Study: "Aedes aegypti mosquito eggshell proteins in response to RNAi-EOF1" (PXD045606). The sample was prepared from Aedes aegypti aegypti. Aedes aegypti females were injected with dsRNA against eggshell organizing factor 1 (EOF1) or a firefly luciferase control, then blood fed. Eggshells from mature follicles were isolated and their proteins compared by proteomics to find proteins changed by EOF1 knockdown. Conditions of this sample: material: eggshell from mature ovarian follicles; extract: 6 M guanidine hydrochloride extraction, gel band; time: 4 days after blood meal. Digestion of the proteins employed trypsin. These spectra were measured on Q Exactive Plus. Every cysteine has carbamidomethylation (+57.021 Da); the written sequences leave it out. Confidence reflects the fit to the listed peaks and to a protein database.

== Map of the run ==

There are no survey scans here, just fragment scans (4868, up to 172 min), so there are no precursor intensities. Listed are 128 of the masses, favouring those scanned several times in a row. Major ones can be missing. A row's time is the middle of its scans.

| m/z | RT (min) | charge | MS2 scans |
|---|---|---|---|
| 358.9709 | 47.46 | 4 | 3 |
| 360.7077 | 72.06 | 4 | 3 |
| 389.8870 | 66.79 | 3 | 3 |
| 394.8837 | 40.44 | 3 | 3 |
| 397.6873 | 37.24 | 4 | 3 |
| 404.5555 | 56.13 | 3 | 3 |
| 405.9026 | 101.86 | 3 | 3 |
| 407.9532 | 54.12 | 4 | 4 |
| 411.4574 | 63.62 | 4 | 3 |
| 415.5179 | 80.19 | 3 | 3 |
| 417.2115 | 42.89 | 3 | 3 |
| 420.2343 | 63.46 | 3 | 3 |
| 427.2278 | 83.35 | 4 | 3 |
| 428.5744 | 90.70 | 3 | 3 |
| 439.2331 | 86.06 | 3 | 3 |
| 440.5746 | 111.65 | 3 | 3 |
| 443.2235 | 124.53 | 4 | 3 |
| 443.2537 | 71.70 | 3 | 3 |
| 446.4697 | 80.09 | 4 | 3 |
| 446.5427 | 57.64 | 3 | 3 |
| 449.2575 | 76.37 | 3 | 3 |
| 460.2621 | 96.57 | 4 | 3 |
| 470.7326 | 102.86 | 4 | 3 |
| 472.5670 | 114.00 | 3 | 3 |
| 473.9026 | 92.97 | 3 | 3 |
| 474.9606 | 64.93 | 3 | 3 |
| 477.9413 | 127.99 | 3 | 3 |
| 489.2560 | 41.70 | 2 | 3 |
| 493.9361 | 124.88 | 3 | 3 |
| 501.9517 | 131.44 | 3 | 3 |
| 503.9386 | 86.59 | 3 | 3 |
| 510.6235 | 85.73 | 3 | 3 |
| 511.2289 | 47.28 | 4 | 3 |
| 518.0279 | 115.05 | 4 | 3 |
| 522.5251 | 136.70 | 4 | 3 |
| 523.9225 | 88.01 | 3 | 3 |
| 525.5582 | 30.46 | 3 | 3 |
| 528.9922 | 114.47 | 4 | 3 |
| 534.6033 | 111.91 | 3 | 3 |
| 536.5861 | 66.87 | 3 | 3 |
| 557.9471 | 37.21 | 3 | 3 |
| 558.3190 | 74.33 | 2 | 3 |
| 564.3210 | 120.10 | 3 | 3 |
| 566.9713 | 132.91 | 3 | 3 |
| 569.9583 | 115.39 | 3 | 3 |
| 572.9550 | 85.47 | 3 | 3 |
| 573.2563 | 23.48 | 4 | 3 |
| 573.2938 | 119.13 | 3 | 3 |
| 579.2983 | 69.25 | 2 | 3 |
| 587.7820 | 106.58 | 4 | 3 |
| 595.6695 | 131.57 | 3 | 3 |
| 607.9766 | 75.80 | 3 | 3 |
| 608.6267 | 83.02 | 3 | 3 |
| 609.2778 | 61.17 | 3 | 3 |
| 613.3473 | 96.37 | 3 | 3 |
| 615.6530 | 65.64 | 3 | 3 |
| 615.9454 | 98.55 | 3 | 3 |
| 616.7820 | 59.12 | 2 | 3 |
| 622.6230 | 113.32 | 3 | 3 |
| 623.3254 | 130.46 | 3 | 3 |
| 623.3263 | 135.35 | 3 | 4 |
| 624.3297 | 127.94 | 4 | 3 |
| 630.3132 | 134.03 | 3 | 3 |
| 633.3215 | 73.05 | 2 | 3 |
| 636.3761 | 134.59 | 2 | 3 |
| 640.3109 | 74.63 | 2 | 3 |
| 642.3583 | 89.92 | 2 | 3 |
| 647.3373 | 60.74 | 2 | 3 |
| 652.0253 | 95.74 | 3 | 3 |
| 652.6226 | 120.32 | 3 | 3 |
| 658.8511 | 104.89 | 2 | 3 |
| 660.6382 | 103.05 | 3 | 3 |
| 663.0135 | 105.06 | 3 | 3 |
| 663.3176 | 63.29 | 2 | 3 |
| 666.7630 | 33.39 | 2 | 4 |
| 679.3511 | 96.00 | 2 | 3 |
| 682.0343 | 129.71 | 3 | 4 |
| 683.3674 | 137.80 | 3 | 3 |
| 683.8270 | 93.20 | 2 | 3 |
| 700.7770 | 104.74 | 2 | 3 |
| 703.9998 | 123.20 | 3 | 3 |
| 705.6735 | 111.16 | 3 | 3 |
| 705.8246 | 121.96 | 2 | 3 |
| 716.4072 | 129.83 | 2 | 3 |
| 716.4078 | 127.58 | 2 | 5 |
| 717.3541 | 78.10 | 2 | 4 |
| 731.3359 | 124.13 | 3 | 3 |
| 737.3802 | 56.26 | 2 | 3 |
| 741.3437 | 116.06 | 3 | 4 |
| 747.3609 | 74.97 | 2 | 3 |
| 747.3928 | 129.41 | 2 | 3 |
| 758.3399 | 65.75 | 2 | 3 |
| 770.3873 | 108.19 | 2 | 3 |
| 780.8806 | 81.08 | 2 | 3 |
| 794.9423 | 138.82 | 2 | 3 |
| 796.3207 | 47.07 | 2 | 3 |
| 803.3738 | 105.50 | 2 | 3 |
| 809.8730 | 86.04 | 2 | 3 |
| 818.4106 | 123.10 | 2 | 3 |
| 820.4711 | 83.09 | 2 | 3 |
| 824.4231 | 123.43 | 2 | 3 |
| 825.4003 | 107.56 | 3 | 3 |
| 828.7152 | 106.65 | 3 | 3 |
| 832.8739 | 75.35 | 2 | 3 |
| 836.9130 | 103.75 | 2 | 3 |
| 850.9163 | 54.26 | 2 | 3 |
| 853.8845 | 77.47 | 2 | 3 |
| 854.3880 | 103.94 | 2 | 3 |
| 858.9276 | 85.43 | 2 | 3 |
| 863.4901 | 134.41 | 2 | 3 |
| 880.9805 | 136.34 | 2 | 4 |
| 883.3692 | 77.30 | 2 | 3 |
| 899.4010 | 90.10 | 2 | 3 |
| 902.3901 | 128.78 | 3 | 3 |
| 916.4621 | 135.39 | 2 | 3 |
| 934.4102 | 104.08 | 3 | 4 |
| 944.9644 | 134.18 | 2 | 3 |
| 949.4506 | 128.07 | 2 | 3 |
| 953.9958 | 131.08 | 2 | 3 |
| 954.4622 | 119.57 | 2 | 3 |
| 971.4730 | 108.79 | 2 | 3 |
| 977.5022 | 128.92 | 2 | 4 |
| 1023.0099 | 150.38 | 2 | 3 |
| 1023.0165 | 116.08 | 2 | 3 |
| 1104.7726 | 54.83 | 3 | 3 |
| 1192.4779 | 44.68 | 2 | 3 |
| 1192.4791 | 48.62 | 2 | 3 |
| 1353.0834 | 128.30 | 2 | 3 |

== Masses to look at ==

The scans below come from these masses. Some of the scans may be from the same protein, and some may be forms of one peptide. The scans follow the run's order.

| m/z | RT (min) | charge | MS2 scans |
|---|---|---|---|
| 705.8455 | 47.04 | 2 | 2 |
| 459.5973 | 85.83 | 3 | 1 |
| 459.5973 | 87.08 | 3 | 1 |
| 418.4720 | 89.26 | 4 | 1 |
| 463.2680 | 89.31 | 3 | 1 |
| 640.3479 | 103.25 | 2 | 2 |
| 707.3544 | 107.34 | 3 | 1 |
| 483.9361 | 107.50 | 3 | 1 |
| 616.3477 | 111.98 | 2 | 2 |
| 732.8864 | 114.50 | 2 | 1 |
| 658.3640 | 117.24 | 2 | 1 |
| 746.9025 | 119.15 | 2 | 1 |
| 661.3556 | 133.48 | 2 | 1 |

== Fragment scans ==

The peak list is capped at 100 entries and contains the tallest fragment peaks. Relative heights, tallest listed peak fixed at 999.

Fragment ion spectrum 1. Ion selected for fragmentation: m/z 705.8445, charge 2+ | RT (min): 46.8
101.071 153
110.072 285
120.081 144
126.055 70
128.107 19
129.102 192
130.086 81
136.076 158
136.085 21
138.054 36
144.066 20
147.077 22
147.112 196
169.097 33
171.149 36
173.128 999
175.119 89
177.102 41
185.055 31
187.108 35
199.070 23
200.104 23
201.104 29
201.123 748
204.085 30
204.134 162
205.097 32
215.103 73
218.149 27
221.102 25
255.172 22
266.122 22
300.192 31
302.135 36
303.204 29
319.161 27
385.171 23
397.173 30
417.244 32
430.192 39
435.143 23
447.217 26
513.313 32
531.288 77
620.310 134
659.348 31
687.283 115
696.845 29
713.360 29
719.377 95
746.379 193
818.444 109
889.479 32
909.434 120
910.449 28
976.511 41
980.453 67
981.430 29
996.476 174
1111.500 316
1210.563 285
Candidate sequences:
1. TVVDSYSQNNVGK (prob. 99%)
From: Apolipophorins (5572681, A0A6I8TK86)
Explained peaks: y1 (147.112) | y2 (204.134) | y3 (303.204) | y4 (417.244) | y5 (531.288) | y6 (659.348) | y7 (746.379) | y8 (909.434) | y9 (996.476) | y10 (1111.500) | y11 (1210.563) | b2 (201.123) | b3 (300.192) | y1-H2O (129.102) | y1-NH3 (130.086) | y2-NH3 (187.108) | a2 (173.128) | precursor-H2O++ (696.845) | int(VD) (215.103) | int(VDS) (302.135) | imm(Q) (101.071) | imm(Y) (136.076)

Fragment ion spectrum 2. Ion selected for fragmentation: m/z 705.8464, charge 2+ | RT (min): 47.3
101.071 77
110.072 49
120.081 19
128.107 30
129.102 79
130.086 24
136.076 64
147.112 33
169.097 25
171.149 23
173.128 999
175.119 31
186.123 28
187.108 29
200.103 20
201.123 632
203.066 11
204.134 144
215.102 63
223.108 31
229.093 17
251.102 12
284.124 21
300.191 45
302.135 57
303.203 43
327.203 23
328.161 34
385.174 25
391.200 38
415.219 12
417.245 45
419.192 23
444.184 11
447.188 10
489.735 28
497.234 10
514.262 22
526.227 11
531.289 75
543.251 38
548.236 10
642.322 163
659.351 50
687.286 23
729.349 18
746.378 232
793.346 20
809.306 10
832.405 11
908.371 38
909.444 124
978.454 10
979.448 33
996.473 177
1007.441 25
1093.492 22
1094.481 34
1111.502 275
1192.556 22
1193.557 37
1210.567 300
The same precursor as scan 1. The peaks in common include scan 1's y4, y5, y6, y7, y8, y9, y10 and y11.
Candidate sequences:
1. TVVDSYSQNNVGK (prob. 99%)
From: Apolipophorins (5572681, A0A6I8TK86)
Explained peaks: y1 (147.112) | y2 (204.134) | y3 (303.203) | y4 (417.245) | y5 (531.289) | y6 (659.351) | y7 (746.378) | y8 (909.444) | y9 (996.473) | y10 (1111.502) | y11 (1210.567) | b2 (201.123) | b3 (300.191) | b4 (415.219) | y1-H2O (129.102) | y1-NH3 (130.086) | y2-H2O (186.123) | y2-NH3 (187.108) | y5-NH3 (514.262) | y6-NH3 (642.322) | y7-NH3 (729.349) | y9-H2O (978.454) | y9-NH3 (979.448) | y9-H2O++ (489.735) | y10-H2O (1093.492) | y10-NH3 (1094.481) | y11-H2O (1192.556) | a2 (173.128) | int(DS) (203.066) | int(VD) (215.102) | int(SY-CO) (223.108) | int(NN) (229.093) | int(SY) (251.102) | int(VDS-H2O) (284.124) | int(VDS) (302.135) | int(NNV) (328.161) | int(SQNN) (444.184) | imm(Q) (101.071) | imm(Y) (136.076)

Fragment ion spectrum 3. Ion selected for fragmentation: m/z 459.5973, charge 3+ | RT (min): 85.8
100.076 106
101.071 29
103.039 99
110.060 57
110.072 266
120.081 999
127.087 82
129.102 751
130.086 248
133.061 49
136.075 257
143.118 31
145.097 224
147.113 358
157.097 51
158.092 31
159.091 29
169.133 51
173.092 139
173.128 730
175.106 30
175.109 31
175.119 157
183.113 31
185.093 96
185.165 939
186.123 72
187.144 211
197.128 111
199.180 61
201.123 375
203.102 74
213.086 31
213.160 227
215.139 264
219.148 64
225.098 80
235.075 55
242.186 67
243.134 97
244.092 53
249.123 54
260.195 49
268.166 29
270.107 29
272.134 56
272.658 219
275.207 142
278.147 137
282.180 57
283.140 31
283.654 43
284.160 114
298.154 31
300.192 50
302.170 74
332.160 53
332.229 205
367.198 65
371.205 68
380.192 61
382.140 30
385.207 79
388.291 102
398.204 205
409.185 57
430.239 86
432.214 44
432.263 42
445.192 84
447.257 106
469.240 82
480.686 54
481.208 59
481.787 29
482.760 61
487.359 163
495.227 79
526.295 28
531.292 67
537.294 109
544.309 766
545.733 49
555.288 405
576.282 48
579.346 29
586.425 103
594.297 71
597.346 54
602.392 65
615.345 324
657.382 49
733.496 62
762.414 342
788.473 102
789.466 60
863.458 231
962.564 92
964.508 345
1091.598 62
Candidate sequences:
1. VLSLTTFAPDGKK (prob. 99%)
From: Apolipophorins (5572681, A0A6I8TK86)
Explained peaks: y1 (147.113) | y2 (275.207) | y3 (332.229) | y4 (447.257) | y5 (544.309) | y5++ (272.658) | y6 (615.345) | y7 (762.414) | y8 (863.458) | y9 (964.508) | y9++ (482.760) | b2 (213.160) | b3 (300.192) | y1-H2O (129.102) | y1-NH3 (130.086) | y5-H2O (526.295) | b3-H2O (282.180) | a2 (185.165) | int(LS-CO) (173.128) | int(TT-CO) (175.109) | int(LS-H2O) (183.113) | int(PD-CO) (185.093) | int(GK) (186.123) | int(LT-CO) (187.144) | int(LT-H2O) (197.128) | int(LS) (201.123) | int(TT) (203.102) | int(PD) (213.086) | int(LT) (215.139) | int(TF) (249.123) | int(PDG) (270.107) | int(SLT-H2O) (284.160) | int(SLT) (302.170) | int(PDGK) (398.204) | imm(F) (120.081)

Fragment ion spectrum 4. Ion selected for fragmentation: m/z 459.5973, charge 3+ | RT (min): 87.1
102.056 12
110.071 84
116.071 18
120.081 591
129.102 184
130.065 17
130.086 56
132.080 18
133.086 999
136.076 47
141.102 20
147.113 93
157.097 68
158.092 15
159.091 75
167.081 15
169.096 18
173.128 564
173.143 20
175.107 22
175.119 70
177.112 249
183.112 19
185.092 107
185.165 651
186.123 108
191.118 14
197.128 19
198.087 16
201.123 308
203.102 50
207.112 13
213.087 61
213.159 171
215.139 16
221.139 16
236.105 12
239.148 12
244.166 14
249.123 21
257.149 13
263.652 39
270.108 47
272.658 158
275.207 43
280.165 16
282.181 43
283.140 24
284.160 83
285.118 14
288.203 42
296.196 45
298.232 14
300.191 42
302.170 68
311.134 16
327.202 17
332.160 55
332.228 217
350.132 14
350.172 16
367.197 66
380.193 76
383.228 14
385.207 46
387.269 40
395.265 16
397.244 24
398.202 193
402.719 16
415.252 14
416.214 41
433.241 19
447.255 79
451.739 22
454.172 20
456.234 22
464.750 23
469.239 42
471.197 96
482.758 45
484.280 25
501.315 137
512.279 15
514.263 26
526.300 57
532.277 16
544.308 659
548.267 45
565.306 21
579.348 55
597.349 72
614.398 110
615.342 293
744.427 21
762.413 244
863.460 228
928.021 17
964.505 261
Same precursor as scan 3. The peaks in common include that scan's y4, y5, y5++, y6, y7, y8, y9 and y9++.
Candidate sequences:
1. VLSLTTFAPDGKK (prob. 99%)
From: Apolipophorins (5572681, A0A6I8TK86)
Explained peaks: y1 (147.113) | y2 (275.207) | y3 (332.228) | y4 (447.255) | y5 (544.308) | y5++ (272.658) | y6 (615.342) | y7 (762.413) | y8 (863.460) | y9 (964.505) | y9++ (482.758) | b2 (213.159) | b3 (300.191) | y1-H2O (129.102) | y1-NH3 (130.086) | y5-H2O (526.300) | y5-H2O++ (263.652) | b3-H2O (282.181) | b4-H2O (395.265) | b7-H2O (744.427) | a2 (185.165) | int(AP-CO) (141.102) | int(AP) (169.096) | int(LS-CO) (173.128) | int(TT-CO) (175.107) | int(LS-H2O) (183.112) | int(PD-CO) (185.092) | int(GK) (186.123) | int(LT-H2O) (197.128) | int(LS) (201.123) | int(TT) (203.102) | int(PD) (213.087) | int(LT) (215.139) | int(TF) (249.123) | int(PDG) (270.108) | int(SLT-H2O) (284.160) | int(SLT) (302.170) | int(TTF-H2O) (332.160) | int(TTF) (350.172) | int(PDGK) (398.202) | int(LSLT) (415.252) | imm(F) (120.081)

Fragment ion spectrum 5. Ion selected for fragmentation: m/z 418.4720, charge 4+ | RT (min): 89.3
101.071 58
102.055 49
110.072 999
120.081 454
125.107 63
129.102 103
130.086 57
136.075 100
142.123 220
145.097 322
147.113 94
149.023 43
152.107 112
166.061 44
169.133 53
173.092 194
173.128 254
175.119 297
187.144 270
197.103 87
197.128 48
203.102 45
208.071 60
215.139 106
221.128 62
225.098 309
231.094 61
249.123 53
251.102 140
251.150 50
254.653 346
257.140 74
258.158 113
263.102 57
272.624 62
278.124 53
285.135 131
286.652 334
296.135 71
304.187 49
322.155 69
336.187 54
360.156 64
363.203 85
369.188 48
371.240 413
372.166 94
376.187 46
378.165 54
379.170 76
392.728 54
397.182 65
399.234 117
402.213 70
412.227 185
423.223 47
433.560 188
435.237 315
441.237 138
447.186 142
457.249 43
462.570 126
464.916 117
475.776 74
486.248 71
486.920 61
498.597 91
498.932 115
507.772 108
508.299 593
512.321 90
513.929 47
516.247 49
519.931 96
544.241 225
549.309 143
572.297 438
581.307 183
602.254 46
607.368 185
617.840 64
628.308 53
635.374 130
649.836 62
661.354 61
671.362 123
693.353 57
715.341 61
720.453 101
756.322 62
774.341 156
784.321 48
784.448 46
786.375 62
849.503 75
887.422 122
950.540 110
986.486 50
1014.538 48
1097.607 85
Candidate sequences:
1. LTASHFTELVHLM[+15.9949]R (prob. 99%)
From: Apolipophorins (5572681, A0A6I8TK86)
Explained peaks: y1 (175.119) | y2 (322.155) | y3 (435.237) | y4 (572.297) | y4++ (286.652) | y5 (671.362) | y5++ (336.187) | y6 (784.448) | y6++ (392.728) | y7++ (457.249) | y8 (1014.538) | y8++ (507.772) | y9++ (581.307) | y10++ (649.836) | y10+++ (433.560) | y11++ (693.353) | y11+++ (462.570) | y12+++ (486.248) | y13+++ (519.931) | b2 (215.139) | b8 (887.422) | y2-CH4SO (258.158) | y3-CH4SO (371.240) | y4-CH4SO (508.299) | y4-CH4SO++ (254.653) | y5-CH4SO (607.368) | y5-CH4SO++ (304.187) | y6-CH4SO (720.453) | y8-CH4SO (950.540) | y8-CH4SO++ (475.776) | y9-CH4SO (1097.607) | y9-CH4SO++ (549.309) | y10-CH4SO++ (617.840) | y11-CH4SO++ (661.354) | b2-H2O (197.128) | a2 (187.144) | int(ASH-H2O) (278.124) | int(ASH) (296.135) | int(FTE-H2O) (360.156) | int(SHF) (372.166) | int(FTE) (378.165) | int(TASH) (397.182) | imm(E) (102.055) | imm(H) (110.072) | imm(F) (120.081)

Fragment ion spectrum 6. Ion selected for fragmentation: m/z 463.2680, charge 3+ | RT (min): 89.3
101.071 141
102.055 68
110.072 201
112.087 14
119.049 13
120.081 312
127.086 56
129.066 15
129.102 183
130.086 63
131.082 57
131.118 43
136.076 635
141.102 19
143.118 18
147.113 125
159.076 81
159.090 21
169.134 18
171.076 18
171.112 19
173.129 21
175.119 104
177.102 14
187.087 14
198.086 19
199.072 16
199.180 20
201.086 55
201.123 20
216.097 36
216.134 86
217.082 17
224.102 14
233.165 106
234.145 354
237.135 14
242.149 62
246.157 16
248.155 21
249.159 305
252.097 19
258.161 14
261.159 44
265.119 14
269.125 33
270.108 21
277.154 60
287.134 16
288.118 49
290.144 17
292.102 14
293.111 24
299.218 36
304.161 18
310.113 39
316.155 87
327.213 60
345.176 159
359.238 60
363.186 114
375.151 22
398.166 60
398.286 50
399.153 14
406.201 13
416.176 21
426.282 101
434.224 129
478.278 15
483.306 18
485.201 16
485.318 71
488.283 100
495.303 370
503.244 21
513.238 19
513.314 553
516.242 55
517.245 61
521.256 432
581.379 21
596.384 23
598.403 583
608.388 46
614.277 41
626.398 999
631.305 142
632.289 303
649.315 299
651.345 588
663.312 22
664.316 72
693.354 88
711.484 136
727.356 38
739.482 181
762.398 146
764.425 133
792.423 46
Candidate sequences:
1. RGIVSLLQSAESK (prob. 99%)
From: Apolipophorins (5572681, A0A6I8TK86)
Explained peaks: y1 (147.113) | y2 (234.145) | y3 (363.186) | y4 (434.224) | y5 (521.256) | y6 (649.315) | y7 (762.398) | b3 (327.213) | b4 (426.282) | b5 (513.314) | b6 (626.398) | b7 (739.482) | y1-H2O (129.102) | y1-NH3 (130.086) | y2-H2O (216.134) | y3-H2O (345.176) | y5-H2O (503.244) | y6-H2O (631.305) | y6-NH3 (632.289) | y6-H2O++ (316.155) | b5-H2O (495.303) | b5-H2O++ (248.155) | b6-H2O (608.388) | a3 (299.218) | a4 (398.286) | a5 (485.318) | a6 (598.403) | a7 (711.484) | int(SA-CO) (131.082) | int(GI-CO) (143.118) | int(SA) (159.076) | int(GI) (171.112) | int(SL-CO) (173.129) | int(QS-H2O) (198.086) | int(ES-H2O) (199.072) | int(AE) (201.086) | int(SL) (201.123) | int(QS) (216.097) | int(ES) (217.082) | int(LQ) (242.149) | int(QSA-H2O) (269.125) | int(SAE-H2O) (270.108) | int(QSA) (287.134) | int(SAE) (288.118) | int(SAES) (375.151) | int(QSAE) (416.176) | imm(Q) (101.071) | imm(E) (102.055) | imm(R-NH3) (112.087)

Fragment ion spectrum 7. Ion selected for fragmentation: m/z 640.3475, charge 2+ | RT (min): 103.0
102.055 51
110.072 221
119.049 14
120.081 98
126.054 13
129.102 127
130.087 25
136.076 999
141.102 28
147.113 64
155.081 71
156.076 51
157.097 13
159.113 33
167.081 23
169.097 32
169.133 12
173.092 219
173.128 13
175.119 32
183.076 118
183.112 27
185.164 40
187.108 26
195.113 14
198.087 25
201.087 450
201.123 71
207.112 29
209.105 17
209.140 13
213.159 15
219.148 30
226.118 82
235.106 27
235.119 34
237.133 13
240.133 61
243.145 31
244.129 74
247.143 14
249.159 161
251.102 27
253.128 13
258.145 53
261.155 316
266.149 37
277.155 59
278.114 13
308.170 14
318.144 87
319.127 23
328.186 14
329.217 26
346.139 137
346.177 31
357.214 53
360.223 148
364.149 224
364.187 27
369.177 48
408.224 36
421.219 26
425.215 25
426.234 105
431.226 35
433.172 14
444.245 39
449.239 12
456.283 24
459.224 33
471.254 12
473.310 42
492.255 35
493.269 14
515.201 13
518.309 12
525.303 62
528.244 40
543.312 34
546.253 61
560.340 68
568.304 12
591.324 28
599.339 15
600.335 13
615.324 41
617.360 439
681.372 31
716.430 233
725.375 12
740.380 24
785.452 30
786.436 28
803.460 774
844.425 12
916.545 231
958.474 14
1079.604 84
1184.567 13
Candidate sequences:
1. EAYLSVGSLVNK (prob. 99%)
From: Apolipophorins (5572681, A0A6I8TK86)
Explained peaks: y1 (147.113) | y2 (261.155) | y3 (360.223) | y4 (473.310) | y5 (560.340) | y6 (617.360) | y7 (716.430) | y8 (803.460) | y9 (916.545) | y10 (1079.604) | b2 (201.087) | b3 (364.149) | y1-H2O (129.102) | y1-NH3 (130.087) | y2-H2O (243.145) | y2-NH3 (244.129) | y4-NH3 (456.283) | y5-NH3 (543.312) | y6-NH3 (600.335) | y8-H2O (785.452) | y8-NH3 (786.436) | b2-H2O (183.076) | b3-H2O (346.139) | b4-H2O (459.224) | b5-H2O (546.253) | a1 (102.055) | a2 (173.092) | int(VG) (157.097) | int(SV-CO) (159.113) | int(SV-H2O) (169.097) | int(LS-CO) (173.128) | int(LS-H2O) (183.112) | int(LV-CO) (185.164) | int(SV) (187.108) | int(LS) (201.123) | int(AY-CO) (207.112) | int(LV) (213.159) | int(AY) (235.106) | int(GSL-H2O) (240.133) | int(YL-CO) (249.159) | int(GSL) (258.145) | int(YL) (277.155) | int(YLS-H2O) (346.177) | int(LSVG) (357.214) | int(YLS) (364.187) | imm(Y) (136.076)

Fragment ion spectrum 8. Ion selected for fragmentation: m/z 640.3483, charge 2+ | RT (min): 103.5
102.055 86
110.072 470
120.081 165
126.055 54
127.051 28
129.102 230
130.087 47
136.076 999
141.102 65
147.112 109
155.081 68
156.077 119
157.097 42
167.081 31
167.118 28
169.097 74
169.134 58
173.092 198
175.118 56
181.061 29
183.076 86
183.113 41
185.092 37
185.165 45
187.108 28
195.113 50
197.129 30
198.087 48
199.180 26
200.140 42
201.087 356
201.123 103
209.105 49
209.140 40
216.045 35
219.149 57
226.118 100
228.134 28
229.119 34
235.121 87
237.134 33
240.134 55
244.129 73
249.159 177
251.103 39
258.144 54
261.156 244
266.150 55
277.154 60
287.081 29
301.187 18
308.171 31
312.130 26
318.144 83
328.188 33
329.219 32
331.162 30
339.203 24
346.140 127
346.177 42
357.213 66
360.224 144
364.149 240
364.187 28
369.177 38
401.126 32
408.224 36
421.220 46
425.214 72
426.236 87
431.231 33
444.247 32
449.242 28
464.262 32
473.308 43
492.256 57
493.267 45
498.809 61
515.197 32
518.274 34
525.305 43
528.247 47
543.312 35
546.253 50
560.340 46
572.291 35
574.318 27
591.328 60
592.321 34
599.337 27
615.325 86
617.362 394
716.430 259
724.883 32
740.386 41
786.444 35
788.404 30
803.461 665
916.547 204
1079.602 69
Same precursor as scan 7. Shared peaks include scan 7's y3, y4, y5, y6, y7, y8, y9 and y10.
Candidate sequences:
1. EAYLSVGSLVNK (prob. 99%)
From: Apolipophorins (5572681, A0A6I8TK86)
Explained peaks: y1 (147.112) | y2 (261.156) | y3 (360.224) | y4 (473.308) | y5 (560.340) | y6 (617.362) | y7 (716.430) | y8 (803.461) | y9 (916.547) | y10 (1079.602) | b2 (201.087) | b3 (364.149) | y1-H2O (129.102) | y1-NH3 (130.087) | y2-NH3 (244.129) | y5-NH3 (543.312) | b2-H2O (183.076) | b3-H2O (346.140) | b5-H2O (546.253) | a1 (102.055) | a2 (173.092) | int(VG) (157.097) | int(SV-H2O) (169.097) | int(LS-H2O) (183.113) | int(SV) (187.108) | int(LS) (201.123) | int(GSL-H2O) (240.134) | int(YL-CO) (249.159) | int(GSL) (258.144) | int(YL) (277.154) | int(SVGS) (331.162) | int(YLS-H2O) (346.177) | int(LSVG) (357.213) | int(YLS) (364.187) | imm(Y) (136.076)

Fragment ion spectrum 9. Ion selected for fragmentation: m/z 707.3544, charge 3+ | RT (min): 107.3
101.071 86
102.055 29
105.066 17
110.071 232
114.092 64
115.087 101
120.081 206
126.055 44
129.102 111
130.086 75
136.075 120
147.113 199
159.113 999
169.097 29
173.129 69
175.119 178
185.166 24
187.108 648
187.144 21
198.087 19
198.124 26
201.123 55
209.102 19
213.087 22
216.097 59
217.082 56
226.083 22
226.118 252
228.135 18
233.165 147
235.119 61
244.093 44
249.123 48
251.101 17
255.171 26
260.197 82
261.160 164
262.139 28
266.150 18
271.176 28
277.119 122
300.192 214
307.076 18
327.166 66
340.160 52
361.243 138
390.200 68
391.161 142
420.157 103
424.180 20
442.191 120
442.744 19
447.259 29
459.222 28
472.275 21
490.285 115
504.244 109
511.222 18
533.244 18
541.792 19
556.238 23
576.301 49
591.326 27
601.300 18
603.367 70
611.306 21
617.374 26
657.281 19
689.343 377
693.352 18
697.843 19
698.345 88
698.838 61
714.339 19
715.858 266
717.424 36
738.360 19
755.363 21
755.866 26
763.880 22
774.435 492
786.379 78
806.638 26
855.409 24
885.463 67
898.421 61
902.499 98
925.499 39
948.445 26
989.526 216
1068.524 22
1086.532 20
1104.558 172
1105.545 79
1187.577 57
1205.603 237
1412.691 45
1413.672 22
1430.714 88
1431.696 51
Candidate sequences:
1. SVIFENPQTDSQGNLETIK (prob. 99%)
From: Apolipophorins (5572681, A0A6I8TK86)
Explained peaks: y1 (147.113) | y2 (260.197) | y3 (361.243) | y4 (490.285) | y5 (603.367) | y7 (774.435) | y8 (902.499) | y9 (989.526) | y10 (1104.558) | y11 (1205.603) | y13 (1430.714) | y13++ (715.858) | b2 (187.108) | b3 (300.192) | b4 (447.259) | b5 (576.301) | y1-H2O (129.102) | y1-NH3 (130.086) | y4-H2O (472.275) | y8-NH3 (885.463) | y8-H2O++ (442.744) | y10-H2O (1086.532) | y11-H2O (1187.577) | y13-H2O (1412.691) | y13-NH3 (1413.672) | y14-H2O++ (763.880) | b2-H2O (169.097) | b8-NH3 (898.421) | a2 (159.113) | int(SQ-H2O) (198.087) | int(PQ-CO) (198.124) | int(SQ) (216.097) | int(TD) (217.082) | int(EN-H2O) (226.083) | int(PQ) (226.118) | int(NL) (228.135) | int(IF-CO) (233.165) | int(EN) (244.093) | int(FE-CO) (249.123) | int(IF) (261.160) | int(FE) (277.119) | int(PQT) (327.166) | int(NPQ) (340.160) | int(IFE) (390.200) | int(FEN) (391.161) | int(PQTD) (442.191) | int(IFEN) (504.244) | int(PQTDSQ) (657.281) | imm(Q) (101.071) | imm(E) (102.055) | imm(F) (120.081)

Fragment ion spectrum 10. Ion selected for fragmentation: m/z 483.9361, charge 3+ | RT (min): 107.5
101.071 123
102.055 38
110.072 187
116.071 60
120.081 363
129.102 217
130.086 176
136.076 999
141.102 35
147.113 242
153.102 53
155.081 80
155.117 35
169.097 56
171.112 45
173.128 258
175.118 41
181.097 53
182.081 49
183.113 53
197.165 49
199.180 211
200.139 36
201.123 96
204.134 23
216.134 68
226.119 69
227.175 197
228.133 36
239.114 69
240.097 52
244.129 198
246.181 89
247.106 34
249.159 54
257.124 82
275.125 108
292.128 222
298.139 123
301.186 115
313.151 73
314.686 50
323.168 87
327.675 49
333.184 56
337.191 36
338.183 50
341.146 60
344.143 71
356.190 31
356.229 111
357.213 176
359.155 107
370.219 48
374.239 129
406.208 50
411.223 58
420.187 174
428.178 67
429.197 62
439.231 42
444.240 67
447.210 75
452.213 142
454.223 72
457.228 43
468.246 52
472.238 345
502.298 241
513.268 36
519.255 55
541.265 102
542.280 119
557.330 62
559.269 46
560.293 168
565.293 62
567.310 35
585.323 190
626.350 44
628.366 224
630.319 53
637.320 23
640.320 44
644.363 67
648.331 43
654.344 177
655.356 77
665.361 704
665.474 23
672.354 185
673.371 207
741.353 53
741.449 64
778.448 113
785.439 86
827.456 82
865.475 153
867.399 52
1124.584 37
Candidate sequences:
1. KDDLLSLYQQVK (prob. 99%)
From: Apolipophorins (5572681, A0A6I8TK86)
Explained peaks: y1 (147.113) | y2 (246.181) | y3 (374.239) | y4 (502.298) | y5 (665.361) | y5++ (333.184) | y6 (778.448) | y7 (865.475) | b2 (244.129) | b3 (359.155) | b4 (472.238) | b5 (585.323) | b6 (672.354) | b7 (785.439) | y1-H2O (129.102) | y1-NH3 (130.086) | y3-H2O (356.229) | y3-NH3 (357.213) | y5-NH3 (648.331) | b2-H2O (226.119) | b3-H2O (341.146) | b5-H2O (567.310) | b6-H2O (654.344) | b6-H2O++ (327.675) | a2 (216.134) | a5 (557.330) | a6 (644.363) | int(LS-CO) (173.128) | int(LS-H2O) (183.113) | int(LL-CO) (199.180) | int(QV-CO) (200.139) | int(LS) (201.123) | int(LL) (227.175) | int(QV) (228.133) | int(QQ) (257.124) | int(YQ) (292.128) | int(DDL) (344.143) | int(QQV) (356.190) | int(YQQ) (420.187) | int(DDLL) (457.228) | int(YQQV) (519.255) | imm(Q) (101.071) | imm(Y) (136.076)

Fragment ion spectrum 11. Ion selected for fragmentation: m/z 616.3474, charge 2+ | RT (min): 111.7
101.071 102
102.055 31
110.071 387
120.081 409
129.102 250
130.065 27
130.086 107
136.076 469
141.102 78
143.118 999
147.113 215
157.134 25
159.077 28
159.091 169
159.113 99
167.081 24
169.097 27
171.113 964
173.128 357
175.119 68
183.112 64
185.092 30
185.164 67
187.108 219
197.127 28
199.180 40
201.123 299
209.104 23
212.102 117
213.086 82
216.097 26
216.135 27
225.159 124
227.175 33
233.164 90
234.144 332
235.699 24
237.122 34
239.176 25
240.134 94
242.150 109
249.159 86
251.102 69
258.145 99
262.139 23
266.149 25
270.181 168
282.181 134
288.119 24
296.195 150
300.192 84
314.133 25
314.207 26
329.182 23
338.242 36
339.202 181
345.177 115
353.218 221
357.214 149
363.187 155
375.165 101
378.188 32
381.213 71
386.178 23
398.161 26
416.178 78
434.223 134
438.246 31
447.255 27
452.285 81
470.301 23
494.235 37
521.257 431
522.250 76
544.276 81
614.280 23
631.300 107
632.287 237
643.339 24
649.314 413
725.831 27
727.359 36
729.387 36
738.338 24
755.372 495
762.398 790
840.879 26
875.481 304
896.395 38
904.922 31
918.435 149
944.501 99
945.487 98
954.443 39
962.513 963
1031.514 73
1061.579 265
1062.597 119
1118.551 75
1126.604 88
Compared with scan 6, the neutral mass is about 156.10 Da lighter. Shared peaks include scan 6's y1, y2, y3, y4, y5, y6 and y7. Moved by the same mass: scan 6's b3 to 171.113 (b2 here), b4 to 270.181 (b3 here), b5 to 357.214 (b4 here), b6 to 470.301 (b5 here).
Candidate sequences:
1. GIVSLLQSAESK (prob. 99%)
From: Apolipophorins (5572681, A0A6I8TK86)
Explained peaks: y1 (147.113) | y2 (234.144) | y3 (363.187) | y4 (434.223) | y5 (521.257) | y6 (649.314) | y7 (762.398) | y8 (875.481) | y8++ (438.246) | y9 (962.513) | y10 (1061.579) | b2 (171.113) | b3 (270.181) | b4 (357.214) | b5 (470.301) | y1-H2O (129.102) | y1-NH3 (130.086) | y2-H2O (216.135) | y3-H2O (345.177) | y6-H2O (631.300) | y6-NH3 (632.287) | y9-H2O (944.501) | y9-NH3 (945.487) | b4-H2O (339.202) | b5-H2O (452.285) | a2 (143.118) | int(SA) (159.077) | int(VS-CO) (159.113) | int(VS-H2O) (169.097) | int(SL-CO) (173.128) | int(SL-H2O) (183.112) | int(VS) (187.108) | int(LL-CO) (199.180) | int(SL) (201.123) | int(QS) (216.097) | int(LL) (227.175) | int(LQ) (242.150) | int(IVS-H2O) (282.181) | int(SAE) (288.119) | int(SLL-H2O) (296.195) | int(IVS) (300.192) | int(SLL) (314.207) | int(LQS) (329.182) | int(QSAE) (416.178) | imm(Q) (101.071) | imm(E) (102.055)

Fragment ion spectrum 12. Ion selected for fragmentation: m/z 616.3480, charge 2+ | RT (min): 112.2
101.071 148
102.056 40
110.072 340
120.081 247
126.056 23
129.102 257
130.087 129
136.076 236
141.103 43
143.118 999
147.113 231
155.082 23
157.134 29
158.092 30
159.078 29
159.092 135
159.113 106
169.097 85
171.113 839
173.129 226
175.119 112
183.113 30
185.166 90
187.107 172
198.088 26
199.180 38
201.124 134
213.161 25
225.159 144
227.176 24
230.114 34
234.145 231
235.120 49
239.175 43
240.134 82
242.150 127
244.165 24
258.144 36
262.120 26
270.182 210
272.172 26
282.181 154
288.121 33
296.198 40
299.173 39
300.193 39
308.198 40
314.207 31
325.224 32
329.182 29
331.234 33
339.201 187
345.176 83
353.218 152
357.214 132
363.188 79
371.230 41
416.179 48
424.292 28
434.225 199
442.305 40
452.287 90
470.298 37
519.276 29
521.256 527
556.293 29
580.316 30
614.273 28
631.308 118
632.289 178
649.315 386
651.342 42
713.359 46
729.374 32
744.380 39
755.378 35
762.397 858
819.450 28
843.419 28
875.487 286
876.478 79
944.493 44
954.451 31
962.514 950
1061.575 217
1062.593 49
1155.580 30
The same precursor as scan 11. Shared peaks include that scan's y3, y4, y5, y6, y7, y8, y9 and y10.
Candidate sequences:
1. GIVSLLQSAESK (prob. 99%)
From: Apolipophorins (5572681, A0A6I8TK86)
Explained peaks: y1 (147.113) | y2 (234.145) | y3 (363.188) | y4 (434.225) | y5 (521.256) | y6 (649.315) | y7 (762.397) | y8 (875.487) | y9 (962.514) | y10 (1061.575) | b2 (171.113) | b3 (270.182) | b4 (357.214) | b5 (470.298) | y1-H2O (129.102) | y1-NH3 (130.087) | y3-H2O (345.176) | y6-H2O (631.308) | y6-NH3 (632.289) | y7-H2O (744.380) | b4-H2O (339.201) | b5-H2O (452.287) | a2 (143.118) | a5 (442.305) | int(SA) (159.078) | int(VS-CO) (159.113) | int(VS-H2O) (169.097) | int(SL-CO) (173.129) | int(SL-H2O) (183.113) | int(IV-CO) (185.166) | int(VS) (187.107) | int(LL-CO) (199.180) | int(SL) (201.124) | int(IV) (213.161) | int(LL) (227.176) | int(LQ) (242.150) | int(IVS-H2O) (282.181) | int(SAE) (288.121) | int(SLL-H2O) (296.198) | int(IVS) (300.193) | int(SLL) (314.207) | int(LQS) (329.182) | int(QSAE) (416.179) | imm(Q) (101.071) | imm(E) (102.056)

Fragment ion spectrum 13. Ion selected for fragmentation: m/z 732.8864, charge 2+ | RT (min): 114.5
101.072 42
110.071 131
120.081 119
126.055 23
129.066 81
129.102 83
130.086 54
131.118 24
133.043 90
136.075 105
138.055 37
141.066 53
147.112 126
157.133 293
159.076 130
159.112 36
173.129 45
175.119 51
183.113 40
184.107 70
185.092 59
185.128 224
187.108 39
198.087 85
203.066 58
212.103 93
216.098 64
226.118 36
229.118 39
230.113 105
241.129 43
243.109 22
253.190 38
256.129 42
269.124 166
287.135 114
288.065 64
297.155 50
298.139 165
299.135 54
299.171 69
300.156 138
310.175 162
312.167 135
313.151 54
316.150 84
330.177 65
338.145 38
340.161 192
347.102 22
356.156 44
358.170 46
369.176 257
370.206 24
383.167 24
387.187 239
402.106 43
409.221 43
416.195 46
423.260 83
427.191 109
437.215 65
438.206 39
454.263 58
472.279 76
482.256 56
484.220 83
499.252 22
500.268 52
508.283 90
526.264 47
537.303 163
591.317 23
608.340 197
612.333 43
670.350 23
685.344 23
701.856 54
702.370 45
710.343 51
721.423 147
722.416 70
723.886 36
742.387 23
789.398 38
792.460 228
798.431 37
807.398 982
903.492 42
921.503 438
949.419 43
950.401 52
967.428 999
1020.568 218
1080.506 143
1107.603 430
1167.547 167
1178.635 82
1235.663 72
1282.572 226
Candidate sequences:
1. AGTGASVEALANLYK (prob. 99%)
From: Apolipophorins (5572681, A0A6I8TK86)
Explained peaks: y1 (147.112) | y2 (310.175) | y3 (423.260) | y4 (537.303) | y5 (608.340) | y6 (721.423) | y7 (792.460) | y8 (921.503) | y9 (1020.568) | y10 (1107.603) | y11 (1178.635) | y12 (1235.663) | b2 (129.066) | b3 (230.113) | b4 (287.135) | b5 (358.170) | y1-H2O (129.102) | y1-NH3 (130.086) | y5-NH3 (591.317) | y8-H2O (903.492) | b3-H2O (212.103) | b4-H2O (269.124) | b5-H2O (340.161) | b6-H2O (427.191) | b7-H2O (526.264) | a2 (101.072) | a5 (330.177) | precursor-H2O++ (723.886) | int(GTG-H2O) (198.087) | int(GTG) (216.098) | int(SVE-H2O) (298.139) | int(LAN) (299.171) | int(SVE) (316.150) | int(ALAN) (370.206) | imm(Y) (136.075)
Another precursor seems to contribute: ALDSICPSDVFSR, charge 2, m/z 733.85; its peaks: y1 (175.119) | b2 (185.128) | b3 (300.156) | b4 (387.187) | y3 (409.221) | b5 (500.268) | y4 (508.283) | y6 (710.343) | y7 (807.398) | y8 (967.428) | y9 (1080.506) | y10 (1167.547) | y11 (1282.572)

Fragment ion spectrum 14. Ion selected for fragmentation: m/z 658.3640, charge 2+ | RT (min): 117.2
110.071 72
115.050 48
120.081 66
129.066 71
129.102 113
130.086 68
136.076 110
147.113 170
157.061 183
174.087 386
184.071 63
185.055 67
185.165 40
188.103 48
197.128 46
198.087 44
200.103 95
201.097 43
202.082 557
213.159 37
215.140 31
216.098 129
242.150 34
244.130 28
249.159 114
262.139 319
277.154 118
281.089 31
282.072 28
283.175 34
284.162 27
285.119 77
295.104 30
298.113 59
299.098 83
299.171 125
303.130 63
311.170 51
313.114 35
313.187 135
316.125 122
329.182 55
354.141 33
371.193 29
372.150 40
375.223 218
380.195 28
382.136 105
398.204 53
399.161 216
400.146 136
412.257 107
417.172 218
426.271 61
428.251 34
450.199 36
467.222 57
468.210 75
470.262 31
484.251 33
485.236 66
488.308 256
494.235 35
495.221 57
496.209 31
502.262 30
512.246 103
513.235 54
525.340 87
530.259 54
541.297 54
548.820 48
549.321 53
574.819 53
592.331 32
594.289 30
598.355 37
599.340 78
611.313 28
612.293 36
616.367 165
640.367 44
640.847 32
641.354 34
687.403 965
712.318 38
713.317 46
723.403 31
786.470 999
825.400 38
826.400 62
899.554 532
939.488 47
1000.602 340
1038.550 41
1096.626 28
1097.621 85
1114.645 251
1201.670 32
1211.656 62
Candidate sequences:
1. NSNTLVAQLLDK (prob. 99%)
From: Apolipophorins (5572681, A0A6I8TK86)
Explained peaks: y1 (147.113) | y2 (262.139) | y3 (375.223) | y4 (488.308) | y5 (616.367) | y6 (687.403) | y7 (786.470) | y8 (899.554) | y9 (1000.602) | y10 (1114.645) | y11 (1201.670) | b2 (202.082) | b3 (316.125) | b4 (417.172) | b5 (530.259) | y1-H2O (129.102) | y1-NH3 (130.086) | y2-H2O (244.130) | y5-H2O (598.355) | y5-NH3 (599.340) | y10-H2O (1096.626) | y10-NH3 (1097.621) | y10-H2O++ (548.820) | y11-H2O++ (592.331) | b2-H2O (184.071) | b2-NH3 (185.055) | b3-H2O (298.113) | b3-NH3 (299.098) | b4-H2O (399.161) | b4-NH3 (400.146) | b5-H2O (512.246) | b5-NH3 (513.235) | b6-H2O (611.313) | b6-NH3 (612.293) | a2 (174.087) | a5 (502.262) | int(LV-CO) (185.165) | int(NT-CO) (188.103) | int(TL-H2O) (197.128) | int(NT-H2O) (198.087) | int(AQ) (200.103) | int(LV) (213.159) | int(TL) (215.140) | int(NT) (216.098) | int(QL) (242.150) | int(SNT-H2O) (285.119) | int(VAQ) (299.171) | int(SNT) (303.130) | int(NTL-H2O) (311.170) | int(AQL) (313.187) | int(NTL) (329.182) | int(LVAQ) (412.257) | int(AQLL) (426.271) | int(NTLV) (428.251) | int(QLLD) (470.262) | y10-H2O++ iso1 (549.321)

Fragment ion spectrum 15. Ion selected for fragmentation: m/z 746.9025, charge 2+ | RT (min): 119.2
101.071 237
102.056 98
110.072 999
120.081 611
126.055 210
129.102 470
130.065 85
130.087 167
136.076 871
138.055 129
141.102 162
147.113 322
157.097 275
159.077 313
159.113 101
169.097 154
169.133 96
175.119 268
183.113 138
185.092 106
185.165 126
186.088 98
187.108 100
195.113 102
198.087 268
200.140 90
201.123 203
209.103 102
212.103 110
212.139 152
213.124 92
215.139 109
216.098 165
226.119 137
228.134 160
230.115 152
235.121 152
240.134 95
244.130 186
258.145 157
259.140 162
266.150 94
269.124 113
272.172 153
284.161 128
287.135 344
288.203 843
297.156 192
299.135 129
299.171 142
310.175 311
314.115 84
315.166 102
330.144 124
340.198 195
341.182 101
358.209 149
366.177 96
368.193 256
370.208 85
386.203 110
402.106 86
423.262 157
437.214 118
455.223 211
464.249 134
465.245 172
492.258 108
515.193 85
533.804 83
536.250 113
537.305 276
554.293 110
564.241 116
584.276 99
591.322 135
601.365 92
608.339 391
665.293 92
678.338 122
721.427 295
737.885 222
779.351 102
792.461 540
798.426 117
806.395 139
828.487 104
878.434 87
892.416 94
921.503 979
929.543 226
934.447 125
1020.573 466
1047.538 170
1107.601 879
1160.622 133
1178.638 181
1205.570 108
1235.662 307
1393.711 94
Candidate sequences:
1. VGTGASVEALANLYK (prob. 99%)
From: a variant or close relative of Apolipophorins (5572681, A0A6I8TK86)
Explained peaks: y1 (147.113) | y2 (310.175) | y3 (423.262) | y4 (537.305) | y5 (608.339) | y6 (721.427) | y7 (792.461) | y8 (921.503) | y9 (1020.573) | y10 (1107.601) | y11 (1178.638) | y12 (1235.662) | b2 (157.097) | b3 (258.145) | b4 (315.166) | b5 (386.203) | y1-NH3 (130.087) | y11-H2O (1160.622) | b3-H2O (240.134) | b4-H2O (297.156) | b5-H2O (368.193) | b6-H2O (455.223) | b7-H2O (554.293) | a2 (129.102) | a5 (358.209) | int(GT) (159.077) | int(SV-CO) (159.113) | int(SV-H2O) (169.097) | int(AN) (186.088) | int(SV) (187.108) | int(GTG-H2O) (198.087) | int(NL-CO) (200.140) | int(TGA-H2O) (212.103) | int(GTG) (216.098) | int(NL) (228.134) | int(TGA) (230.115) | int(GTGA) (287.135) | int(LAN) (299.171) | int(ALAN) (370.208) | imm(E) (102.056) | imm(Y) (136.076)

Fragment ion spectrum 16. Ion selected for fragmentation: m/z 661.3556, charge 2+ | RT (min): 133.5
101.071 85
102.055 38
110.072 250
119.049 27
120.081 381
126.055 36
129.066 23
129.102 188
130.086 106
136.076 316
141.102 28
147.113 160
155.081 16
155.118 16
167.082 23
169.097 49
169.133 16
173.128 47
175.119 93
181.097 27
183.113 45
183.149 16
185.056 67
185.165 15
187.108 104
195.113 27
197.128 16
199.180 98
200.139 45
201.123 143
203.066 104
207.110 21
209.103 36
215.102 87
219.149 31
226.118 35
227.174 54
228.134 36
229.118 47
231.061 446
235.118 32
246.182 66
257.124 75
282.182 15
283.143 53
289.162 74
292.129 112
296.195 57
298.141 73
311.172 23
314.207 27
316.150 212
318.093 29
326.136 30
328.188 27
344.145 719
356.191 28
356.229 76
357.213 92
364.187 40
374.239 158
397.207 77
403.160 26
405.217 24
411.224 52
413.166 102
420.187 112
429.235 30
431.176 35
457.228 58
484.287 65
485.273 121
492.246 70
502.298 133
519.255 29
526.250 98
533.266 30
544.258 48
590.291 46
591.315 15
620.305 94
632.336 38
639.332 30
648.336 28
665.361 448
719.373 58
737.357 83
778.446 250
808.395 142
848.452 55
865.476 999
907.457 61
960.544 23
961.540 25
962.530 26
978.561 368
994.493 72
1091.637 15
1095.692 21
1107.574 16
Against scan 10, this peptide measures about 128.09 Da lighter. Shared peaks include scan 10's y1, y2, y3, y4, y5, y6 and y7. Moved by the same mass: that scan's b3 to 231.061 (b2 here), b4 to 344.145 (b3 here), b5 to 457.228 (b4 here), b6 to 544.258 (b5 here).
Candidate sequences:
1. DDLLSLYQQVK (prob. 99%)
From: Apolipophorins (5572681, A0A6I8TK86)
Explained peaks: y1 (147.113) | y2 (246.182) | y3 (374.239) | y4 (502.298) | y5 (665.361) | y6 (778.446) | y7 (865.476) | y8 (978.561) | y9 (1091.637) | b2 (231.061) | b3 (344.145) | b4 (457.228) | b5 (544.258) | y1-H2O (129.102) | y1-NH3 (130.086) | y3-H2O (356.229) | y3-NH3 (357.213) | y4-H2O (484.287) | y4-NH3 (485.273) | y5-NH3 (648.336) | y7-NH3 (848.452) | y8-H2O (960.544) | y8-NH3 (961.540) | b3-H2O (326.136) | b5-H2O (526.250) | b6-H2O (639.332) | a2 (203.066) | a3 (316.150) | a4 (429.235) | int(LS-CO) (173.128) | int(LS-H2O) (183.113) | int(LL-CO) (199.180) | int(QV-CO) (200.139) | int(LS) (201.123) | int(LL) (227.174) | int(QV) (228.134) | int(DL) (229.118) | int(QQ) (257.124) | int(YQ) (292.129) | int(LLS-H2O) (296.195) | int(LLS) (314.207) | int(QQV) (356.191) | int(SLY) (364.187) | int(YQQ) (420.187) | int(SLYQ) (492.246) | int(YQQV) (519.255) | imm(Q) (101.071) | imm(Y) (136.076)

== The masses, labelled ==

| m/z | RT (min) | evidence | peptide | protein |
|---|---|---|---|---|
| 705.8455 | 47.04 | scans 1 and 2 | TVVDSYSQNNVGK | Apolipophorins (A0A6I8TK86) |
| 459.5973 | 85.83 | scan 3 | VLSLTTFAPDGKK | Apolipophorins (A0A6I8TK86) |
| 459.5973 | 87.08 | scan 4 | VLSLTTFAPDGKK | Apolipophorins (A0A6I8TK86) |
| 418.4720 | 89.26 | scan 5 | LTASHFTELVHLM[+15.9949]R | Apolipophorins (A0A6I8TK86) |
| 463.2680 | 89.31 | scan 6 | RGIVSLLQSAESK | Apolipophorins (A0A6I8TK86) |
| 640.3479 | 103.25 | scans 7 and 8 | EAYLSVGSLVNK | Apolipophorins (A0A6I8TK86) |
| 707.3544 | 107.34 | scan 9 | SVIFENPQTDSQGNLETIK | Apolipophorins (A0A6I8TK86) |
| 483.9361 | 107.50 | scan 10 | KDDLLSLYQQVK | Apolipophorins (A0A6I8TK86) |
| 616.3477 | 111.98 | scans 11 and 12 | GIVSLLQSAESK | Apolipophorins (A0A6I8TK86) |
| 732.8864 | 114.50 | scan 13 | AGTGASVEALANLYK | Apolipophorins (A0A6I8TK86) |
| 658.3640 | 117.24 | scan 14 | NSNTLVAQLLDK | Apolipophorins (A0A6I8TK86) |
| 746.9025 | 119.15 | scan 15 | VGTGASVEALANLYK | a variant or close relative of Apolipophorins (A0A6I8TK86) |
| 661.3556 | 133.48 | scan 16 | DDLLSLYQQVK | Apolipophorins (A0A6I8TK86) |

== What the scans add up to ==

- Scans 1, 2, 3, 4, 5, 6, 7, 8, 9, 10, 11, 12, 13, 14, 15 and 16: 12 peptides of Apolipophorins (5572681, A0A6I8TK86) or of its close relatives.